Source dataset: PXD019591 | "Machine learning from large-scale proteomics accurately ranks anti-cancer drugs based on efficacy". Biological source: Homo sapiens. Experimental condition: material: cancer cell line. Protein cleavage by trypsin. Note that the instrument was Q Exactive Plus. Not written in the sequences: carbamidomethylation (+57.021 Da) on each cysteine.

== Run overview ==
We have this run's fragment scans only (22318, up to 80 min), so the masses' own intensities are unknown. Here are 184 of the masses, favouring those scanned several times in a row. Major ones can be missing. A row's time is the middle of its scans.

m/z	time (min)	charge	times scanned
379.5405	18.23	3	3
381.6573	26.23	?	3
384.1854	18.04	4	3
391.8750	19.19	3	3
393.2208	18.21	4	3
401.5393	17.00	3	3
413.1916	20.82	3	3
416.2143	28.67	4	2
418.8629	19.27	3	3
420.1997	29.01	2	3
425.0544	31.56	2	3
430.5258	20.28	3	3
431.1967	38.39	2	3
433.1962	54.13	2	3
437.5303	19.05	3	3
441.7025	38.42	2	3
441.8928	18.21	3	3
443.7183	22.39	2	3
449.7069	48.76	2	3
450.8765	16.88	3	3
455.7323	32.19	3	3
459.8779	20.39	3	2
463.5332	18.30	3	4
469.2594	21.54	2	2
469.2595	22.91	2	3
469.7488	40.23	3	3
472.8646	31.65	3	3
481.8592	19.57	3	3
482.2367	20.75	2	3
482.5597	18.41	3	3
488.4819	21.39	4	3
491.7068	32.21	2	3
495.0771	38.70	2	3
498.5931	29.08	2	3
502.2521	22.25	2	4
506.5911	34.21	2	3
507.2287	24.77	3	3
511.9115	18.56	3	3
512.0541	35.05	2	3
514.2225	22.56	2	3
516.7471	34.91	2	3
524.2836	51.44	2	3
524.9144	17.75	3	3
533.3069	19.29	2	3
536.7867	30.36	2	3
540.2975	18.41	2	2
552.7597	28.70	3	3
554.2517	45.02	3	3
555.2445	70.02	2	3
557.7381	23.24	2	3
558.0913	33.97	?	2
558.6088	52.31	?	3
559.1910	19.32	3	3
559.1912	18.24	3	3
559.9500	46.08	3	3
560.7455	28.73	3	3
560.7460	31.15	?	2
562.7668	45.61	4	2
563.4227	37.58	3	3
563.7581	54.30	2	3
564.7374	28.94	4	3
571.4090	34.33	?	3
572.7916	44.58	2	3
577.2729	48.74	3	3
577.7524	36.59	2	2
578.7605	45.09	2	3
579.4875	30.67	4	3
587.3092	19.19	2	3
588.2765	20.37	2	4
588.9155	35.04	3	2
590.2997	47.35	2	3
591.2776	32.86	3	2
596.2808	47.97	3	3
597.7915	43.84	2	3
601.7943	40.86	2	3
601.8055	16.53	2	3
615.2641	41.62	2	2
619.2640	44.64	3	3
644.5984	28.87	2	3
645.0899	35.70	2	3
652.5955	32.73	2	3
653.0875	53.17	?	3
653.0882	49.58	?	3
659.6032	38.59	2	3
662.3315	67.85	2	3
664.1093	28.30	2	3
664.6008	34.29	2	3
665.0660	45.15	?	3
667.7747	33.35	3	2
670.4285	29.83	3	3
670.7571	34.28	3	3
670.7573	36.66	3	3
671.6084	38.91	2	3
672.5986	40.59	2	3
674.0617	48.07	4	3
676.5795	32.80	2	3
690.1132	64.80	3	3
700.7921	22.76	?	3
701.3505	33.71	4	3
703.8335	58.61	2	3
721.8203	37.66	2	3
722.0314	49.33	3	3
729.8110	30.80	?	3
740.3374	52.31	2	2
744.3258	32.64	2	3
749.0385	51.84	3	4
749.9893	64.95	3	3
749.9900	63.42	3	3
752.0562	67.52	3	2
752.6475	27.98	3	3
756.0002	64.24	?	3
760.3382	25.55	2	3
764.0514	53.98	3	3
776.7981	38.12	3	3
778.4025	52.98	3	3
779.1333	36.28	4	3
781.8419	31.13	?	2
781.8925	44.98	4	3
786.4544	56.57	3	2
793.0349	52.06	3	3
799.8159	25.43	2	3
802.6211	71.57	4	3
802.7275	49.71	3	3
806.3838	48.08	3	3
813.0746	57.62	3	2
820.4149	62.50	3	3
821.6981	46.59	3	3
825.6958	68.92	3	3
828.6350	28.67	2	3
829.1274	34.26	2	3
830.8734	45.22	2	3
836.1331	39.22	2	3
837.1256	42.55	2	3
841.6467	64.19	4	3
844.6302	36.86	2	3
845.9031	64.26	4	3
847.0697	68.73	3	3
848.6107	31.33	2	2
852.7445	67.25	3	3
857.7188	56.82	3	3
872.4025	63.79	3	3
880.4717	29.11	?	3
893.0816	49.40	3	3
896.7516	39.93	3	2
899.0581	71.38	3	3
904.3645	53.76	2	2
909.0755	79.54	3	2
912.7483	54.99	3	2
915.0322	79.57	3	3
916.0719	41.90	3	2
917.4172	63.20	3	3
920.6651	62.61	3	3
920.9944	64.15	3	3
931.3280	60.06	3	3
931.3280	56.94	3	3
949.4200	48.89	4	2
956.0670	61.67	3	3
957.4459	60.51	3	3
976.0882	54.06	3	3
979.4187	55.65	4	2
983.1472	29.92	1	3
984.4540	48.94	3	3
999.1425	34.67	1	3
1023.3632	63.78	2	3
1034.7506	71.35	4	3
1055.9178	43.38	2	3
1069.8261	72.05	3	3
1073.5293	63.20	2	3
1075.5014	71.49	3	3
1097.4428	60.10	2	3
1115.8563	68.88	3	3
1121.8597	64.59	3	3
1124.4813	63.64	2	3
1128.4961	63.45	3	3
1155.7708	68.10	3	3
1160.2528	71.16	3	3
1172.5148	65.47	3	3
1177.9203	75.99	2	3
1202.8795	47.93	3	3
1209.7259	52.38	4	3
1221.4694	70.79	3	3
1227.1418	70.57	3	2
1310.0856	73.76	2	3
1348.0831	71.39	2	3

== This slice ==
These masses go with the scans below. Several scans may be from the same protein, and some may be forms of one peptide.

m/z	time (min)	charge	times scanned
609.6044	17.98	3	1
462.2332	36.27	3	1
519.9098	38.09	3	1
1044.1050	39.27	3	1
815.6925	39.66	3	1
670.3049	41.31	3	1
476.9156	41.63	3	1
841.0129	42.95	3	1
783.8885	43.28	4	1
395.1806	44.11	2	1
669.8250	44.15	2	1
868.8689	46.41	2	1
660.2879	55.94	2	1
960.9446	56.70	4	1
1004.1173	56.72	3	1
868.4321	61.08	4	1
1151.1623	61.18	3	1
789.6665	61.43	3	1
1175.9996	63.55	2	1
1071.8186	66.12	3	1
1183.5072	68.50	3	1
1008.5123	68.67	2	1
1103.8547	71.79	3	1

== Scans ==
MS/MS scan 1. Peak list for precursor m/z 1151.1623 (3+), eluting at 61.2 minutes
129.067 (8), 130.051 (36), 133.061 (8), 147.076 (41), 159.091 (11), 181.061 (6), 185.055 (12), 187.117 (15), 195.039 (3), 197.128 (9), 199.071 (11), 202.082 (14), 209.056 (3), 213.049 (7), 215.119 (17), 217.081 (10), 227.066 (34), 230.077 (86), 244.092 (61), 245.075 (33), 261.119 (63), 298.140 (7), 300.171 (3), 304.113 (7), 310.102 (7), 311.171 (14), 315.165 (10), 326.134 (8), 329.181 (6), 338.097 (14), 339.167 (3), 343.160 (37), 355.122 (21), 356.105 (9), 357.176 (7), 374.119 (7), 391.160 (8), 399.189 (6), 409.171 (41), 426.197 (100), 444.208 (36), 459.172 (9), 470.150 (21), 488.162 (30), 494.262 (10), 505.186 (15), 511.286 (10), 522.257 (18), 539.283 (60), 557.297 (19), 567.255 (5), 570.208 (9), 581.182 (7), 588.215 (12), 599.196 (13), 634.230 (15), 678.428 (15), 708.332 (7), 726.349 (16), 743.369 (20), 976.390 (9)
Likeliest peptide: DNLTLWTSDMQGDGEEQNKEALQDVEDENQ
Match probability: 90%
Marked peaks: 129.067: y1-H2O, 130.051: y1-NH3, 147.076: y1, 159.091: imm(W), 202.082: a2, 213.049: b2-NH3, 217.081: int(ED-CO), 227.066: int(ED-H2O), 230.077: b2, 244.092: y2-NH3, 245.075: int(ED), 261.119: y2, 300.171: int(LW), 304.113: int(TSD), 311.171: int(NLT-H2O), 315.165: a3, 326.134: b3-NH3, 329.181: int(NLT), 343.160: b3, 357.176: int(LQD), 374.119: int(EDE), 426.197: b4-H2O, 444.208: b4, 459.172: int(DVED), 488.162: y4-NH3, 505.186: y4, 539.283: b5-H2O, 557.297: b5, 634.230: y5, 726.349: b6-NH3, 743.369: b6, 976.390: y8

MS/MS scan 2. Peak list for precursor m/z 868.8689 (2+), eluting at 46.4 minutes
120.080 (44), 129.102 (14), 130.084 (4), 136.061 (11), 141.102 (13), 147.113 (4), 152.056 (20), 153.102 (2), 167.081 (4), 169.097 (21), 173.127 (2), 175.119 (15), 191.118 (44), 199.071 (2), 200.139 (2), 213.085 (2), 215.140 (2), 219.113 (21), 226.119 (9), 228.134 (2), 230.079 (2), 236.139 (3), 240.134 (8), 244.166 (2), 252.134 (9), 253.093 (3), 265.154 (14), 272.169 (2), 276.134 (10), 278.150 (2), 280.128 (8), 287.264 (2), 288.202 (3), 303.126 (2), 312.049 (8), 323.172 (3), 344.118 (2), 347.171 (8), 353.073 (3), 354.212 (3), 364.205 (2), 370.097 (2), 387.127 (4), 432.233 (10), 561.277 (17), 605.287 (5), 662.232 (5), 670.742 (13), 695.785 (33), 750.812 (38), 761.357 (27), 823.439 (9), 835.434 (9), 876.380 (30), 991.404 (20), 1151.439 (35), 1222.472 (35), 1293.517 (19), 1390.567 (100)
Likeliest peptide: AFQPAACDDAEEAWR
Match probability: 99%
Marked peaks: 120.080: imm(F), 141.102: int(PA-CO), 169.097: int(PA), 175.119: y1, 191.118: a2, 219.113: b2, 226.119: int(QP), 240.134: int(PAA), 276.134: int(FQ), 347.171: b3, 432.233: y3, 561.277: y4, 695.785: y12++, 750.812: y13-H2O++, 761.357: y6, 876.380: y7, 991.404: y8, 1151.439: y9, 1222.472: y10, 1293.517: y11, 1390.567: y12

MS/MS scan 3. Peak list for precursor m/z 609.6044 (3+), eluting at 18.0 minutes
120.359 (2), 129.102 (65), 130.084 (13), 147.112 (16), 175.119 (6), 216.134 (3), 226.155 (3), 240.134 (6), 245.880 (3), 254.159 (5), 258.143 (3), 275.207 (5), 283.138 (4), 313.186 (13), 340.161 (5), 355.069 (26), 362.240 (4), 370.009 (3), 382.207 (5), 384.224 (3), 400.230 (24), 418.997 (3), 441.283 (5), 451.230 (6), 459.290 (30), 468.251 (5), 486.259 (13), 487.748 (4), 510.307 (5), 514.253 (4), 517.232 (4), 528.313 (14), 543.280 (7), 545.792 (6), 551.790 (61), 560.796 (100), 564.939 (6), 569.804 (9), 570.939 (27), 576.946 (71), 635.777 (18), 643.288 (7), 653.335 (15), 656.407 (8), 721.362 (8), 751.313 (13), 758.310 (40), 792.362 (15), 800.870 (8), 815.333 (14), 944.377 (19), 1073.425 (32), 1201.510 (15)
Likeliest peptide: RPMEEDGEEKS[Phospho]PSKK
Match probability: 99%
Marked peaks: 129.102: y1-H2O, 130.084: y1-NH3, 147.112: y1, 216.134: int(SK), 240.134: int(EK-H2O), 254.159: b2, 258.143: int(EK), 275.207: y2, 313.186: int(PSK), 362.240: y3, 441.283: y4-H2O, 459.290: y4, 486.259: y9-H3PO4++, 528.313: y5-H3PO4, 576.946: precursor-H3PO4+++, 635.777: b11-H3PO4++, 643.288: b5, 656.407: y6-H3PO4, 758.310: b6, 815.333: b7, 944.377: b8, 1073.425: b9, 1201.510: b10

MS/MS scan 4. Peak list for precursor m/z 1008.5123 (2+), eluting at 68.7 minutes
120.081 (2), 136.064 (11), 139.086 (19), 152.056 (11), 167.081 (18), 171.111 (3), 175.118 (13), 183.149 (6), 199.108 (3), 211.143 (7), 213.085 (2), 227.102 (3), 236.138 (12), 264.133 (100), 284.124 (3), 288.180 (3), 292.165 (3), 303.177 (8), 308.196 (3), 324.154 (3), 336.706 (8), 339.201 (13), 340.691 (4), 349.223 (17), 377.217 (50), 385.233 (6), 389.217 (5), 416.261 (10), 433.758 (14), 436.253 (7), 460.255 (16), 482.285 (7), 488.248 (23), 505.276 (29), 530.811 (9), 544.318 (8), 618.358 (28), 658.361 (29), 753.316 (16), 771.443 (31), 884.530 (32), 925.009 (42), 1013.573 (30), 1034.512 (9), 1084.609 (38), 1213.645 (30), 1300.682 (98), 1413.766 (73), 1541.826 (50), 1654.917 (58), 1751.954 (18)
Likeliest peptide: S[Phospho]PPLQLSEAELLNQLQR
Match probability: 99%
Marked peaks: 167.081: b2-H3PO4, 175.118: y1, 183.149: int(PL-CO), 211.143: int(PL), 264.133: b3-H3PO4, 303.177: y2, 308.196: int(PPL), 339.201: int(PLQ), 377.217: b4-H3PO4, 416.261: y3, 436.253: int(PPLQ), 505.276: b5-H3PO4, 544.318: y4, 618.358: b6-H3PO4, 658.361: y5, 771.443: y6, 884.530: y7, 925.009: y16++, 1013.573: y8, 1034.512: b10-H3PO4, 1084.609: y9, 1213.645: y10, 1300.682: y11, 1413.766: y12, 1541.826: y13, 1654.917: y14, 1751.954: y15

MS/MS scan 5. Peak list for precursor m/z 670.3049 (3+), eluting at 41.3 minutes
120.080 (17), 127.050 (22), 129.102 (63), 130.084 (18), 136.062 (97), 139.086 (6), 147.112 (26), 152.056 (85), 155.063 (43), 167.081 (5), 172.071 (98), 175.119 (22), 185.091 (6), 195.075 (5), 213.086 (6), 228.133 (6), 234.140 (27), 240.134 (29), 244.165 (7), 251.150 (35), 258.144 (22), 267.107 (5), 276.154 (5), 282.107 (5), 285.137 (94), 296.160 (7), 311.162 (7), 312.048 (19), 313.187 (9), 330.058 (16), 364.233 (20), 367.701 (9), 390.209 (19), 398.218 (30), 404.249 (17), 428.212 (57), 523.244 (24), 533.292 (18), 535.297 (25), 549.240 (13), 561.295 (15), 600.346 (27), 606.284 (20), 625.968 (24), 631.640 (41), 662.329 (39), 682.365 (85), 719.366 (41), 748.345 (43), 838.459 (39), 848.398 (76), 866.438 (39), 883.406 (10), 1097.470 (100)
Likeliest peptide: GNLLHFPSS[Phospho]QGEEEKEK
Match probability: 85%
Not ruled out: GNLLHFPS[Phospho]SQGEEEKEK 10%
The fragments leave the site open.
Marked peaks, taking the likeliest candidate: 120.080: imm(F), 129.102: y1-H2O, 130.084: y1-NH3, 147.112: y1, 172.071: b2, 258.144: y2-H2O, 276.154: y2, 364.233: int(LLH), 390.209: b7++, 398.218: int(LHF), 404.249: y3, 523.244: y9-H3PO4++, 533.292: y4, 535.297: b5, 662.329: y5, 682.365: b6, 848.398: y7

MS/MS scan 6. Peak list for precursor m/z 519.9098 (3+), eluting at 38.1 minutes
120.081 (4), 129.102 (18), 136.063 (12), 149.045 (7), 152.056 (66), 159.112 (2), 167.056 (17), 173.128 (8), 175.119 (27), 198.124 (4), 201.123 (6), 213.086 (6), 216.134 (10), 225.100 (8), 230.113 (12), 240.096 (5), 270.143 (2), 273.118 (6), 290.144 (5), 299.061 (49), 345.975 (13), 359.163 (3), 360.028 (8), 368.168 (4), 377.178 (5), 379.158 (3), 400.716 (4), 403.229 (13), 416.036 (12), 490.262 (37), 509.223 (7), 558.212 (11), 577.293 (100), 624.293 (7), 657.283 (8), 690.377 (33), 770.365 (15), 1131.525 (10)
Likeliest peptide: LSKS[Phospho]DEQLSSLDR
Match probability: 95%
Not ruled out: LS[Phospho]KSDEQLSSLDR 5%
The fragments leave the site open.
Marked peaks, taking the likeliest candidate: 173.128: a2, 175.119: y1, 198.124: int(SK-H2O), 201.123: b2, 216.134: int(SK), 240.096: b4-NH3++, 273.118: y2-NH3, 290.144: y2, 400.716: y7-H2O++, 403.229: y3, 490.262: y4, 577.293: y5, 690.377: y6, 770.365: b7-H3PO4, 1131.525: y10-H3PO4

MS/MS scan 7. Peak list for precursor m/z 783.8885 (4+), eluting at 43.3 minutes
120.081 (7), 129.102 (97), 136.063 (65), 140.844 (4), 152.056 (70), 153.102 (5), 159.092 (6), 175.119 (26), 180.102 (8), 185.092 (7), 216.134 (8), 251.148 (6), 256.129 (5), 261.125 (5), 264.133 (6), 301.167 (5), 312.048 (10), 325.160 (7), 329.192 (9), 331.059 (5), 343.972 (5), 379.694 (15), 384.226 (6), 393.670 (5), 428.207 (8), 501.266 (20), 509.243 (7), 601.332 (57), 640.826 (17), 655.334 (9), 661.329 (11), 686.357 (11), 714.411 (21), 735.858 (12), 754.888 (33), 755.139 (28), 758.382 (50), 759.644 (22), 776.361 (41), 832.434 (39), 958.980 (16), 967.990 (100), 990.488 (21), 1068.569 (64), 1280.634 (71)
Likeliest peptide: [Gln->pyro-Glu]-QGRPSPTS[Phospho]PVKPSSPASKPDGPAELPLTDR
Match probability: 35%
Not ruled out: [Gln->pyro-Glu]-QGRPSPTSPVKPSS[Phospho]PASKPDGPAELPLTDR 30%; [Gln->pyro-Glu]-QGRPSPT[Phospho]SPVKPSSPASKPDGPAELPLTDR 10%; [Gln->pyro-Glu]-QGRPS[Phospho]PTSPVKPSSPASKPDGPAELPLTDR 5%
The fragments leave the site open.
Marked peaks, taking the likeliest candidate: 175.119: y1, 185.092: int(PS), 216.134: int(SK), 256.129: int(SPA), 301.167: y5++, 325.160: b3, 509.243: b5, 601.332: y5, 640.826: y12++, 686.357: b14-H3PO4++, 714.411: y6, 776.361: b8-H3PO4, 832.434: y16++, 958.980: y19-H2O++, 967.990: y19++, 1068.569: y10, 1280.634: y12

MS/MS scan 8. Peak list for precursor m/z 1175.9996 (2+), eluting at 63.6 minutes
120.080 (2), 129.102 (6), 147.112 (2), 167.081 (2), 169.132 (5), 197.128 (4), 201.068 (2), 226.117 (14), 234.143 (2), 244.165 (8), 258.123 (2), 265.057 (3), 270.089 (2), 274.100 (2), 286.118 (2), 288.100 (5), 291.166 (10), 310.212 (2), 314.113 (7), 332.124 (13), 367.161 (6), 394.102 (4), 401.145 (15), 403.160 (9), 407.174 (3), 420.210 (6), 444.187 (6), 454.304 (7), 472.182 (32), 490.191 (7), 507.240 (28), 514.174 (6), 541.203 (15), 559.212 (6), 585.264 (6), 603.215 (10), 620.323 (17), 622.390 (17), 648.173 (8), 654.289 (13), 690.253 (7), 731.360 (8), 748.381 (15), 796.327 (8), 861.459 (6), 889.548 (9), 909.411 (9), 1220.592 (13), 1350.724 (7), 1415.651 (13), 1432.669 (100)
Likeliest peptide: MS[Phospho]SFDASLPDMNNLQISEGSK
Match probability: 60%
Not ruled out: MSS[Phospho]FDASLPDMNNLQISEGSK 35%
The fragments leave the site open.
Marked peaks, taking the likeliest candidate: 120.080: imm(F), 129.102: y1-H2O, 147.112: y1, 201.068: b2-H3PO4, 234.143: y2, 274.100: int(DAS), 288.100: b3-H3PO4, 291.166: y3, 420.210: y4, 507.240: y5, 620.323: y6, 648.173: b5, 731.360: y7-NH3, 748.381: y7, 861.459: y8, 1220.592: y11, 1415.651: y13-NH3, 1432.669: y13

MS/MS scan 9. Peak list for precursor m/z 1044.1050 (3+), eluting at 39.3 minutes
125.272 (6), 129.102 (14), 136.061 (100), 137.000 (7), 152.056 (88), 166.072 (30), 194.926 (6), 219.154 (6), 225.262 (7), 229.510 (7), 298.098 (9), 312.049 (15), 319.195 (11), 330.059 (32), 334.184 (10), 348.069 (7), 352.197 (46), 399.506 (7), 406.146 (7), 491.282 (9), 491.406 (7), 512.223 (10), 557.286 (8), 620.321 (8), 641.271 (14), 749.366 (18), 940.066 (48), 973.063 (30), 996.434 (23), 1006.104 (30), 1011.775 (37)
Likeliest peptide: TLHCEGTEINS[Phospho]DDEQESKEVEETATAK
Match probability: 45%
Not ruled out: TLHCEGTEINSDDEQES[Phospho]KEVEETATAK 40%
The fragments leave the site open.
Marked peaks, taking the likeliest candidate: 129.102: y1-H2O, 319.195: y3, 334.184: b3-H2O, 352.197: b3, 491.282: y5, 512.223: b4, 620.321: y6, 641.271: b5, 749.366: y7, 996.434: y18-H3PO4++

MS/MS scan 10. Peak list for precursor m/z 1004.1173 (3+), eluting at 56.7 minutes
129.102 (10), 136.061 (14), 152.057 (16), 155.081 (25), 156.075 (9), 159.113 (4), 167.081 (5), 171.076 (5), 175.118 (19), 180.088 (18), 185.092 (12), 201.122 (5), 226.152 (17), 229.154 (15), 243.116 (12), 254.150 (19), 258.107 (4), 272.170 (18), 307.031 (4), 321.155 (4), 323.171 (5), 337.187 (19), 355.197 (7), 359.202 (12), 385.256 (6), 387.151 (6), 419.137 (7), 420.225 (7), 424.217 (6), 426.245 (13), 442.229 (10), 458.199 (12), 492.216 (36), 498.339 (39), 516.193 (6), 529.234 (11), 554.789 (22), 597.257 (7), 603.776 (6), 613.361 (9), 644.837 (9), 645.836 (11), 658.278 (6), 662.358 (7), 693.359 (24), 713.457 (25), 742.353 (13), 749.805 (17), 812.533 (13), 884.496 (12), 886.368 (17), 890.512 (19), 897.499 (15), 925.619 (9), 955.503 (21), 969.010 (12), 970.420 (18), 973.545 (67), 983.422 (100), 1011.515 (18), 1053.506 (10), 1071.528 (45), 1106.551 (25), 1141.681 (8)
Likeliest peptide: T[Phospho]PPRDLPTIPGVTSPSSDEPPMEASQSH
Match probability: 90%
Marked peaks: 156.075: y1, 254.150: int(PGV), 258.107: b4-NH3++, 355.197: int(PGVT), 387.151: int(PSSD), 419.137: int(SSDE), 442.229: int(PGVTS), 458.199: y4, 492.216: y9++, 516.193: int(PSSDE), 529.234: y5, 658.278: y6, 662.358: b6-H3PO4, 749.805: y14++, 886.368: y8, 970.420: y19++, 973.545: b9-H3PO4, 983.422: y9, 1053.506: b9-H2O, 1071.528: b9

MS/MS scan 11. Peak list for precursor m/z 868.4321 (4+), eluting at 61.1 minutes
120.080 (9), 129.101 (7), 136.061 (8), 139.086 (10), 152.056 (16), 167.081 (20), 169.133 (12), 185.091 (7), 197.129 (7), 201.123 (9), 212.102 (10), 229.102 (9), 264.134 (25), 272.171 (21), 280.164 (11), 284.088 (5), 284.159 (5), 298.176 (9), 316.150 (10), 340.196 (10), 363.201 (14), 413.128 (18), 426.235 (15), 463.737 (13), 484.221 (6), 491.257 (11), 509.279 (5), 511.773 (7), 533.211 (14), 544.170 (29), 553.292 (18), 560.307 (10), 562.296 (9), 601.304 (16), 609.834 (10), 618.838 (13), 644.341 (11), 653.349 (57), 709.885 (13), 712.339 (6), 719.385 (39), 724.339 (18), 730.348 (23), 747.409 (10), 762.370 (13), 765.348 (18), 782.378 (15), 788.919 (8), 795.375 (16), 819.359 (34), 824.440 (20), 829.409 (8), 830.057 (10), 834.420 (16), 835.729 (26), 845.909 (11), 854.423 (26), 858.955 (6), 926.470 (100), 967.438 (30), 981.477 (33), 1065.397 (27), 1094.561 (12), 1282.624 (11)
Likeliest peptide: S[Phospho]PPVQPHTPVTISLGTAPSLQNNQPVEFNHAI
Match probability: 85%
Not ruled out: SPPVQPHT[Phospho]PVTISLGTAPSLQNNQPVEFNHAI 15%
The fragments leave the site open.
Marked peaks, taking the likeliest candidate: 120.080: imm(F), 167.081: b2-H3PO4, 264.134: b3-H3PO4, 280.164: int(TPV-H2O), 298.176: int(TPV), 340.196: y3, 363.201: b4-H3PO4, 426.235: int(PSLQ), 463.737: y8++, 491.257: b5-H3PO4, 511.773: b10-H3PO4++, 562.296: b11-H3PO4++, 601.304: y5, 618.838: b12-H3PO4++, 712.339: y6-H2O, 724.339: int(PVEFNH), 730.348: y6, 747.409: b15-H3PO4++, 762.370: y13++, 829.409: y7, 845.909: y15-NH3++, 854.423: y15++, 926.470: y8, 1282.624: y11

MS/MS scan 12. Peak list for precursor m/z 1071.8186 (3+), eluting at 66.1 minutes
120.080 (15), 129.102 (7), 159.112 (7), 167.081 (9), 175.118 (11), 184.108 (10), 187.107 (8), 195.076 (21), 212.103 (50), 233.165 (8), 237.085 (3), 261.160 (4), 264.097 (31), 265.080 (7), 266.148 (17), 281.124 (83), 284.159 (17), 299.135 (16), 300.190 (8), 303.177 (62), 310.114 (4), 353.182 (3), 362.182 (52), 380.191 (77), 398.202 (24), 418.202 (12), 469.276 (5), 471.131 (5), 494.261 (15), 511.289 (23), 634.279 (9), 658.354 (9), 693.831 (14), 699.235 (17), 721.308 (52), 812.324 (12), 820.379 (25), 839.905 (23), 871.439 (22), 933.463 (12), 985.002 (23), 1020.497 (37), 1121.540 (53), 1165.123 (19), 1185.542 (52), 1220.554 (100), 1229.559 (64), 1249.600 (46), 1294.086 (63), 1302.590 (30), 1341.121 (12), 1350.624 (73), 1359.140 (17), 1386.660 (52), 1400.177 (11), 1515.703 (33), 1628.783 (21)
Likeliest peptide: NPSVIFSS[Phospho]CGDLDLLEHQTSLVSSEDGAR
Match probability: 70%
Not ruled out: NPSVIFS[Phospho]SCGDLDLLEHQTSLVSSEDGAR 30%
The fragments leave the site open.
Marked peaks, taking the likeliest candidate: 120.080: imm(F), 159.112: int(SV-CO), 175.118: y1, 184.108: a2, 187.107: int(SV), 195.076: b2-NH3, 212.103: b2, 233.165: int(IF-CO), 261.160: int(IF), 266.148: int(PSV-H2O), 281.124: b3-H2O, 284.159: int(PSV), 299.135: b3, 300.190: int(SVI), 303.177: y3, 380.191: b4-H2O, 398.202: b4, 418.202: y4, 494.261: b5-NH3, 511.289: b5, 634.279: y6, 658.354: b6, 693.831: y13++, 721.308: y7, 820.379: y8, 871.439: y16++, 933.463: y9, 1020.497: y10, 1121.540: y11, 1229.559: y23-H3PO4++, 1249.600: y12, 1386.660: y13, 1515.703: y14, 1628.783: y15

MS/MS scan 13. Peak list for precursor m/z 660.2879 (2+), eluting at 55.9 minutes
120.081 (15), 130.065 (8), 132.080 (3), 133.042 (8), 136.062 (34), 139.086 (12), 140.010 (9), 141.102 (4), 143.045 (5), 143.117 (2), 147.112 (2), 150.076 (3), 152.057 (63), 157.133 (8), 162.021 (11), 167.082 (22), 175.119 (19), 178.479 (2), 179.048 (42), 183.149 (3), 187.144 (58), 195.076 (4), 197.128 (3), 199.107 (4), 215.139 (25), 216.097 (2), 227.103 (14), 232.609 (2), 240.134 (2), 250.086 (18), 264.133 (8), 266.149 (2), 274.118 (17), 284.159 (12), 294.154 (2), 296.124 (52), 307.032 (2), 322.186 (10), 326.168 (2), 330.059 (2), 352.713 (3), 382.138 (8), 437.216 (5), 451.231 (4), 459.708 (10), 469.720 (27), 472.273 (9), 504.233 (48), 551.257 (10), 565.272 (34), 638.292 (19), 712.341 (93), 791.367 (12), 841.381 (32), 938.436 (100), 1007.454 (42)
Likeliest peptide: TLS[Phospho]PEFNERF
Match probability: 99%
Marked peaks: 120.081: imm(F), 187.144: a2, 197.128: b2-H2O, 199.107: int(PE-CO), 215.139: b2, 227.103: int(PE), 284.159: b3-H3PO4, 322.186: y2, 382.138: b3, 451.231: y3, 469.720: y7++, 504.233: y8-H3PO4++, 565.272: y4, 712.341: y5, 841.381: y6, 938.436: y7, 1007.454: y8-H3PO4

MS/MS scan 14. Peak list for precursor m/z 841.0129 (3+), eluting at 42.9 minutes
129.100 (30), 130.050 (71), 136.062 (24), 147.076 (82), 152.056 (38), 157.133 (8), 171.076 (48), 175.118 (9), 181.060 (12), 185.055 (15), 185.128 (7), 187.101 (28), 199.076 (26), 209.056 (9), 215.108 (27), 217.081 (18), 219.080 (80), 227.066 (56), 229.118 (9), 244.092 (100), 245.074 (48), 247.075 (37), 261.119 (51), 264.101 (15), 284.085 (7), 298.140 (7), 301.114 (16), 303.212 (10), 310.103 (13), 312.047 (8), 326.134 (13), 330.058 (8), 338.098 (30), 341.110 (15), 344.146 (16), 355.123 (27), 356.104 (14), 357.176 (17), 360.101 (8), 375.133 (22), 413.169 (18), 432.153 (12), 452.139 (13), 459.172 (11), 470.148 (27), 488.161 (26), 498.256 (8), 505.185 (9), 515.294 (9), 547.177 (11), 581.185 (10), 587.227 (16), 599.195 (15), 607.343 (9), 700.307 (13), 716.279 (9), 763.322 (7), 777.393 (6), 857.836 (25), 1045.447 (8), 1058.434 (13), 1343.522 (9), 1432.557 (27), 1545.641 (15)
Relative to scan 1, this peptide measures about 930.45 Da lighter. Shared peaks include scan 1's y1, y2 and y4.
Likeliest peptide: DMQGDGEEQNKEALQDVEDENQ
Match probability: 90%
Marked peaks: 130.050: y1-NH3, 147.076: y1, 157.133: int(AL-CO), 185.128: int(AL), 217.081: int(ED-CO), 219.080: a2, 227.066: int(ED-H2O), 229.118: int(VE), 244.092: y2-NH3, 245.074: int(ED), 247.075: b2, 261.119: y2, 301.114: int(QGD), 326.134: int(DVE-H2O), 344.146: int(DVE), 357.176: int(LQD), 375.133: b3, 432.153: b4, 459.172: int(DVED), 488.161: y4-NH3, 505.185: y4, 547.177: b5, 700.307: y12-H2O++, 716.279: y6-NH3, 1045.447: y18++, 1343.522: b12-H2O, 1432.557: b13, 1545.641: b14

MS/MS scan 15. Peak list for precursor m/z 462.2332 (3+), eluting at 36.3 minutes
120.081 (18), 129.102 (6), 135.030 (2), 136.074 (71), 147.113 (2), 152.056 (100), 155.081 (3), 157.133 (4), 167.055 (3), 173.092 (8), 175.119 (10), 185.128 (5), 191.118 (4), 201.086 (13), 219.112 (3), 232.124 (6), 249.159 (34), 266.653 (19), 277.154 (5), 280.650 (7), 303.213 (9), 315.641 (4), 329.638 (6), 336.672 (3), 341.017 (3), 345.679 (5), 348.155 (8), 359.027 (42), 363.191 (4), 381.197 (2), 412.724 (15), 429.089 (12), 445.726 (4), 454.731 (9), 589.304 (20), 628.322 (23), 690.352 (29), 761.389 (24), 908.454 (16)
Likeliest peptide: YLAEFATGNDRK
Match probability: 99%
Marked peaks: 120.081: imm(F), 129.102: y1-H2O, 136.074: imm(Y), 147.113: y1, 155.081: int(AT-H2O), 157.133: int(LA-CO), 173.092: int(AT), 185.128: int(LA), 191.118: int(FA-CO), 201.086: int(AE), 219.112: int(FA), 249.159: a2, 277.154: b2, 303.213: y2, 336.672: y6-H2O++, 345.679: y6++, 348.155: int(AEF), 381.197: y7++, 445.726: y8-H2O++, 454.731: y8++, 589.304: y5, 690.352: y6, 761.389: y7, 908.454: y8

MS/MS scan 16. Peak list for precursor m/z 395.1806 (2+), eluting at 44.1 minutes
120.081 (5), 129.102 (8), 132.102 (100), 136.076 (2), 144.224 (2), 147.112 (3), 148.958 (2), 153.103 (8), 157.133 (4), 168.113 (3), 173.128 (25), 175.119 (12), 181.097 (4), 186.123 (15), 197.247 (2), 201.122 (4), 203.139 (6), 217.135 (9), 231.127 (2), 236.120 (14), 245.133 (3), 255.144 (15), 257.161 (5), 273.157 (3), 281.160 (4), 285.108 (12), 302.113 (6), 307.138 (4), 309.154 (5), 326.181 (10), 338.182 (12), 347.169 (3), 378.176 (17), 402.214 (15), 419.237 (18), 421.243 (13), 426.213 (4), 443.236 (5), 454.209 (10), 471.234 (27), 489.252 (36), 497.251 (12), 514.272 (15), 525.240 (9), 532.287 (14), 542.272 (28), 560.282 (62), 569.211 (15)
Likeliest peptide: KGS[Phospho]FSAL
Match probability: 80%
Not ruled out: KGSFS[Phospho]AL 10%
The fragments leave the site open.
Marked peaks, taking the likeliest candidate: 120.081: imm(F), 132.102: y1, 168.113: b2-H2O, 186.123: b2, 203.139: y2, 255.144: b3-H3PO4, 285.108: b5-H2O++, 402.214: b4-H3PO4, 419.237: y4-H2O, 489.252: b5-H3PO4, 560.282: b6-H3PO4, 569.211: b5-H2O

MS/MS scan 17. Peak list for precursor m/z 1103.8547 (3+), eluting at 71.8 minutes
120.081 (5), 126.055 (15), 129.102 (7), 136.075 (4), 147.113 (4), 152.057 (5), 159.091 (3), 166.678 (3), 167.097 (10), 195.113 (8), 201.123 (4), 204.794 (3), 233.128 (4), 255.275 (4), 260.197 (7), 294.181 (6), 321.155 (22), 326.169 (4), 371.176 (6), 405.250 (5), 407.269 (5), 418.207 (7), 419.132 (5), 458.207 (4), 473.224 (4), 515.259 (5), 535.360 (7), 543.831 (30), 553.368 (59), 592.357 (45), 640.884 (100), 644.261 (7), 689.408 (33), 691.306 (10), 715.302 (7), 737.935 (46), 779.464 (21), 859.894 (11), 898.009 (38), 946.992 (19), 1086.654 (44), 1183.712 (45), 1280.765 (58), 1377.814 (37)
Likeliest peptide: YPLCS[Phospho]ADAAVSTTPPGS[Phospho]PPPPPPLPEPPVLK
Match probability: 45%
Not ruled out: YPLCSADAAVS[Phospho]TTPPGS[Phospho]PPPPPPLPEPPVLK 25%; YPLCSADAAVSTT[Phospho]PPGS[Phospho]PPPPPPLPEPPVLK 15%; YPLCSADAAVST[Phospho]TPPGS[Phospho]PPPPPPLPEPPVLK 5%
The fragments leave the site open.
Marked peaks, taking the likeliest candidate: 129.102: y1-H2O, 136.075: imm(Y), 147.113: y1, 195.113: int(PP), 233.128: a2, 260.197: y2, 294.181: int(PPV), 371.176: int(PLC), 405.250: int(PPPL), 419.132: int(PPGS[Phospho]), 543.831: y10++, 553.368: y5, 592.357: y11++, 640.884: y12++, 689.408: y13++, 737.935: y14++, 779.464: y7, 898.009: y18-H3PO4++, 946.992: y18++, 1086.654: y10, 1183.712: y11, 1280.765: y12, 1377.814: y13

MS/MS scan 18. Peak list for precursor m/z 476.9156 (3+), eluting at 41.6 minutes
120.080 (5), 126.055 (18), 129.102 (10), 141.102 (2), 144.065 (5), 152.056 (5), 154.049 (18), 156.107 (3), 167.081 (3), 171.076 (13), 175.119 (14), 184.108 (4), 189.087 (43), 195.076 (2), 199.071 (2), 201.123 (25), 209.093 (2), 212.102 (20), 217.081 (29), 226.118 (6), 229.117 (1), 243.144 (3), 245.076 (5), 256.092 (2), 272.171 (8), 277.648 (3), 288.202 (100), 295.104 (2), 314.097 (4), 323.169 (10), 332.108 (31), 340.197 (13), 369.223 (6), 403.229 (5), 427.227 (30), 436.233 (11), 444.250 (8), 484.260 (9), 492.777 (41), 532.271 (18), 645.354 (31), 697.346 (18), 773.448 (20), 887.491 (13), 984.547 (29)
Likeliest peptide: SEDIPNKIEDLR
Match probability: 99%
Marked peaks: 175.119: y1, 184.108: int(PN-CO), 189.087: a2, 199.071: b2-H2O, 201.123: int(DI-CO), 212.102: int(PN), 217.081: b2, 229.117: int(DI), 243.144: int(NK), 245.076: int(ED), 288.202: y2, 314.097: b3-H2O, 332.108: b3, 340.197: int(PNK), 403.229: y3, 444.250: y7++, 484.260: y8-NH3++, 492.777: y8++, 532.271: y4, 645.354: y5, 697.346: int(PNKIED), 773.448: y6, 887.491: y7, 984.547: y8

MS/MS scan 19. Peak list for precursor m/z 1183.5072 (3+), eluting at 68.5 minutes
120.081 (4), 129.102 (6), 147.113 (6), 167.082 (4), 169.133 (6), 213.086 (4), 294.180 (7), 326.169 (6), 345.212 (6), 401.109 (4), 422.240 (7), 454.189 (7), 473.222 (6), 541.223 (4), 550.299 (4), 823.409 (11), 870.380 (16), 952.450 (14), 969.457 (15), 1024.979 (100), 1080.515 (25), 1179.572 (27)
Likeliest peptide: QGEETLS[Phospho]CSEEGLPGPSDSSELVQECLQQFK
Match probability: 35%
Not ruled out: QGEETLSCS[Phospho]EEGLPGPSDSSELVQECLQQFK 35%; QGEET[Phospho]LSCSEEGLPGPSDSSELVQECLQQFK 20%
The fragments leave the site open.
Marked peaks, taking the likeliest candidate: 120.081: imm(F), 129.102: y1-H2O, 147.113: y1, 294.180: y2, 422.240: y3, 454.189: int(PGPSD), 473.222: int(EETL), 541.223: int(PGPSDS), 550.299: y4, 823.409: y6, 952.450: y7, 1024.979: y18++, 1080.515: y8, 1179.572: y9

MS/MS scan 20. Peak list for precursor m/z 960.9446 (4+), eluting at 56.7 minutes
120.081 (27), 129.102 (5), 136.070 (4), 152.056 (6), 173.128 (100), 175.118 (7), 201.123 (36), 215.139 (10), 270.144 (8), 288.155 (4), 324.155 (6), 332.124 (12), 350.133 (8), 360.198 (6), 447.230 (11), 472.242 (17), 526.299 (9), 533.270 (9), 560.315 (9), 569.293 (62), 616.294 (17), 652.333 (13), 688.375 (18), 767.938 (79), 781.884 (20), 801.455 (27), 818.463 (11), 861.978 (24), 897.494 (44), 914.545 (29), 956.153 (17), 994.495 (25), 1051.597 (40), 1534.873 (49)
Likeliest peptide: TVSSDGCST[Phospho]PSREEGGCSLASTPATTLHLLQLSGQR
Match probability: 35%
Not ruled out: TVSSDGCS[Phospho]TPSREEGGCSLASTPATTLHLLQLSGQR 15%; TVSSDGCSTPS[Phospho]REEGGCSLASTPATTLHLLQLSGQR 15%; TVSS[Phospho]DGCSTPSREEGGCSLASTPATTLHLLQLSGQR 10%
The fragments leave the site open.
Marked peaks, taking the likeliest candidate: 173.128: a2, 175.118: y1, 201.123: b2, 215.139: int(TL), 270.144: b3-H2O, 288.155: b3, 360.198: y3, 447.230: y4, 526.299: y9++, 560.315: y5, 688.375: y6, 767.938: y14++, 801.455: y7, 818.463: y15++, 861.978: y16++, 897.494: y17++, 914.545: y8, 956.153: y27+++, 1051.597: y9, 1534.873: y14

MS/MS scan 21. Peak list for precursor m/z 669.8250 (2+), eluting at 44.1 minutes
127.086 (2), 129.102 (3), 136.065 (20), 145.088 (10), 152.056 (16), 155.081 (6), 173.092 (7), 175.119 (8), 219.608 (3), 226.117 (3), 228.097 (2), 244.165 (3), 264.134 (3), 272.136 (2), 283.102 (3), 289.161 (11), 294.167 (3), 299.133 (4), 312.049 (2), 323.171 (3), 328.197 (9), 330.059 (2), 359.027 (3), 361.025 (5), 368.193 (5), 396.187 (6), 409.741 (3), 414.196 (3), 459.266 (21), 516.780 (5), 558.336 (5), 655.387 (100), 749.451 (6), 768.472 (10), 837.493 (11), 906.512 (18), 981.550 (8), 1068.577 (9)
Likeliest peptide: ATSGSS[Phospho]LPVGINR
Match probability: 85%
Not ruled out: ATSGS[Phospho]SLPVGINR 10%
The fragments leave the site open.
Marked peaks, taking the likeliest candidate: 155.081: b2-H2O, 173.092: b2, 175.119: y1, 272.136: y2-NH3, 289.161: y2, 299.133: b4-H2O, 328.197: y6++, 459.266: y4, 558.336: y5, 655.387: y6, 768.472: y7, 837.493: y8-H3PO4, 981.550: y10-H3PO4, 1068.577: y11-H3PO4

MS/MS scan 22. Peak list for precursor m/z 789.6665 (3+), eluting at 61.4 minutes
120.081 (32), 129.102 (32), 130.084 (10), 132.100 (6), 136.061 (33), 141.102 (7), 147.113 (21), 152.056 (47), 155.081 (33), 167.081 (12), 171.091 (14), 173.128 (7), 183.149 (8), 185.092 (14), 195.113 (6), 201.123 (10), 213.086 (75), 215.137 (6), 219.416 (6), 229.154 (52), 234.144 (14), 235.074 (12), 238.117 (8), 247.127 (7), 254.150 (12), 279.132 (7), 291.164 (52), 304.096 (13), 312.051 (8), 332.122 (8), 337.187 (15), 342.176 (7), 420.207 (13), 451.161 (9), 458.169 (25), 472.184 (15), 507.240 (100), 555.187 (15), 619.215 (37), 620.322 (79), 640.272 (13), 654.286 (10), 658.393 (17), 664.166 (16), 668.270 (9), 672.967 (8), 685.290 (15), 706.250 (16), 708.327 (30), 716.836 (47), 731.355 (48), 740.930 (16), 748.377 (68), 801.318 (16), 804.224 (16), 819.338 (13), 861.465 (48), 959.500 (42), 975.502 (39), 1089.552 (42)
Likeliest peptide: M[Oxidation]SS[Phospho]FDASLPDMNNLQISEGSK
Match probability: 80%
Not ruled out: M[Oxidation]S[Phospho]SFDASLPDMNNLQISEGSK 10%; M[Oxidation]SSFDAS[Phospho]LPDMNNLQISEGSK 5%
The fragments leave the site open.
Marked peaks, taking the likeliest candidate: 120.081: imm(F), 129.102: y1-H2O, 130.084: y1-NH3, 147.113: y1, 173.128: int(SL-CO), 185.092: int(PD-CO), 201.123: int(SL), 213.086: int(PD), 234.144: y2, 235.074: b2, 291.164: y3, 304.096: b3-H3PO4, 342.176: int(NNL), 420.207: y4, 451.161: b4-H3PO4, 458.169: int(PDMN), 507.240: y5, 620.322: y6, 664.166: b5, 685.290: int(PDMNNL), 708.327: y13-NH3++, 716.836: y13++, 731.355: y7-NH3, 748.377: y7, 804.224: b7-H2O, 861.465: y8, 975.502: y9, 1089.552: y10

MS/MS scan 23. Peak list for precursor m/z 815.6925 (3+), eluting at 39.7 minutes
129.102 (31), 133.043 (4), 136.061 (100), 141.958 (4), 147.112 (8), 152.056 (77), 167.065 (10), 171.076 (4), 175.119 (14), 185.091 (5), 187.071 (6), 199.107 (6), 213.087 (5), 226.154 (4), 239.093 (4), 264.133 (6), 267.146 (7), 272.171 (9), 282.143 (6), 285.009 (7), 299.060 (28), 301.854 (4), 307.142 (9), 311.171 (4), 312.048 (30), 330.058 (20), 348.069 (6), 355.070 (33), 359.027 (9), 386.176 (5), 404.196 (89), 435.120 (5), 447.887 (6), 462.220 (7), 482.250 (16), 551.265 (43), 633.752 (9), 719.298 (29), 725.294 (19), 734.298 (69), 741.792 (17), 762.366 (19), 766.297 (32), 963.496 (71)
Likeliest peptide: KSS[Phospho]PSHSTTSGETDPTTIFPCK
Match probability: 40%
Not ruled out: KSSPS[Phospho]HSTTSGETDPTTIFPCK 15%; KS[Phospho]SPSHSTTSGETDPTTIFPCK 10%; KSSPSHS[Phospho]TTSGETDPTTIFPCK 10%
The fragments leave the site open.
Marked peaks, taking the likeliest candidate: 129.102: y1-H2O, 133.043: imm(C(cam)), 147.112: y1, 199.107: b2-NH3, 307.142: y2, 404.196: y3, 482.250: y8++, 551.265: y4, 633.752: b12++, 741.792: b14++, 963.496: y8

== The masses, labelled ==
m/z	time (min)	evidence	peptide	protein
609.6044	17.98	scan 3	RPMEEDGEEKS[Phospho]PSKK	ILF3
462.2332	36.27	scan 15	YLAEFATGNDRK	YWHAE
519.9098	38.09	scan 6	LSKS[Phospho]DEQLSSLDR (site uncertain)	RAPGEF1
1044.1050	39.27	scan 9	TLHCEGTEINS[Phospho]DDEQESKEVEETATAK (site uncertain)	NCAPG
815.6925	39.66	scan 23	KSS[Phospho]PSHSTTSGETDPTTIFPCK (only a guess)	TRERF1, if the peptide is right
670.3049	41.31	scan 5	GNLLHFPSS[Phospho]QGEEEKEK (site uncertain)	TP53BP1
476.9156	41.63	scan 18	SEDIPNKIEDLR	GAPVD1
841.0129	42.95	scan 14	DMQGDGEEQNKEALQDVEDENQ	YWHAE
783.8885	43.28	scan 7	[Gln->pyro-Glu]-QGRPSPTS[Phospho]PVKPSSPASKPDGPAELPLTDR (site uncertain)	RAPGEF1
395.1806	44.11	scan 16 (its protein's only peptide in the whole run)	KGS[Phospho]FSAL (site uncertain)	CUL4A (rests on one peptide)
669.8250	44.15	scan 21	ATSGSS[Phospho]LPVGINR (site uncertain)	RAPGEF1
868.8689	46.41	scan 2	AFQPAACDDAEEAWR	FRY
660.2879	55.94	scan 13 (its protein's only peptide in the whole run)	TLS[Phospho]PEFNERF	ESYT1 (rests on one peptide)
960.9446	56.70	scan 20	TVSSDGCST[Phospho]PSREEGGCSLASTPATTLHLLQLSGQR (only a guess)	TP53BP1, if the peptide is right
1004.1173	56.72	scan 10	T[Phospho]PPRDLPTIPGVTSPSSDEPPMEASQSH	EIF4EBP1
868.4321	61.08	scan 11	S[Phospho]PPVQPHTPVTISLGTAPSLQNNQPVEFNHAI (site uncertain)	SIN3A
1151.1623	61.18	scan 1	DNLTLWTSDMQGDGEEQNKEALQDVEDENQ	YWHAE
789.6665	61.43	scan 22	M[Oxidation]SS[Phospho]FDASLPDMNNLQISEGSK (site uncertain)	FRY
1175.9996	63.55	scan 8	MS[Phospho]SFDASLPDMNNLQISEGSK (site uncertain)	FRY
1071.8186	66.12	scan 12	NPSVIFSS[Phospho]CGDLDLLEHQTSLVSSEDGAR (site uncertain)	FRY
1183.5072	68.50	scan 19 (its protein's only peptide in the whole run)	QGEETLS[Phospho]CSEEGLPGPSDSSELVQECLQQFK (site uncertain)	HK3 (rests on one peptide)
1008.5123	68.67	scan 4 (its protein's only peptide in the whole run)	S[Phospho]PPLQLSEAELLNQLQR	ZNF646 (rests on one peptide)
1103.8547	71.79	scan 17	YPLCS[Phospho]ADAAVSTTPPGS[Phospho]PPPPPPLPEPPVLK (site uncertain)	DIDO1

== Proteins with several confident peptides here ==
- Scans 1, 14 and 15: 3 peptides of 14-3-3 protein epsilon (YWHAE, P62258). These scans cover residues 131-142 and 226-255 of its 255 residues.
- Scans 2, 8, 12 and 22: 3 peptides of Protein furry homolog (FRY, Q5TBA9). These scans cover residues 2413-2441, 2573-2593 and 2671-2685 of its 3013 residues.
- Scans 6, 7 and 21: 3 peptides of Rap guanine nucleotide exchange factor 1 (RAPGEF1, Q13905). These scans cover residues 210-239, 309-321 and 357-369 of its 1077 residues.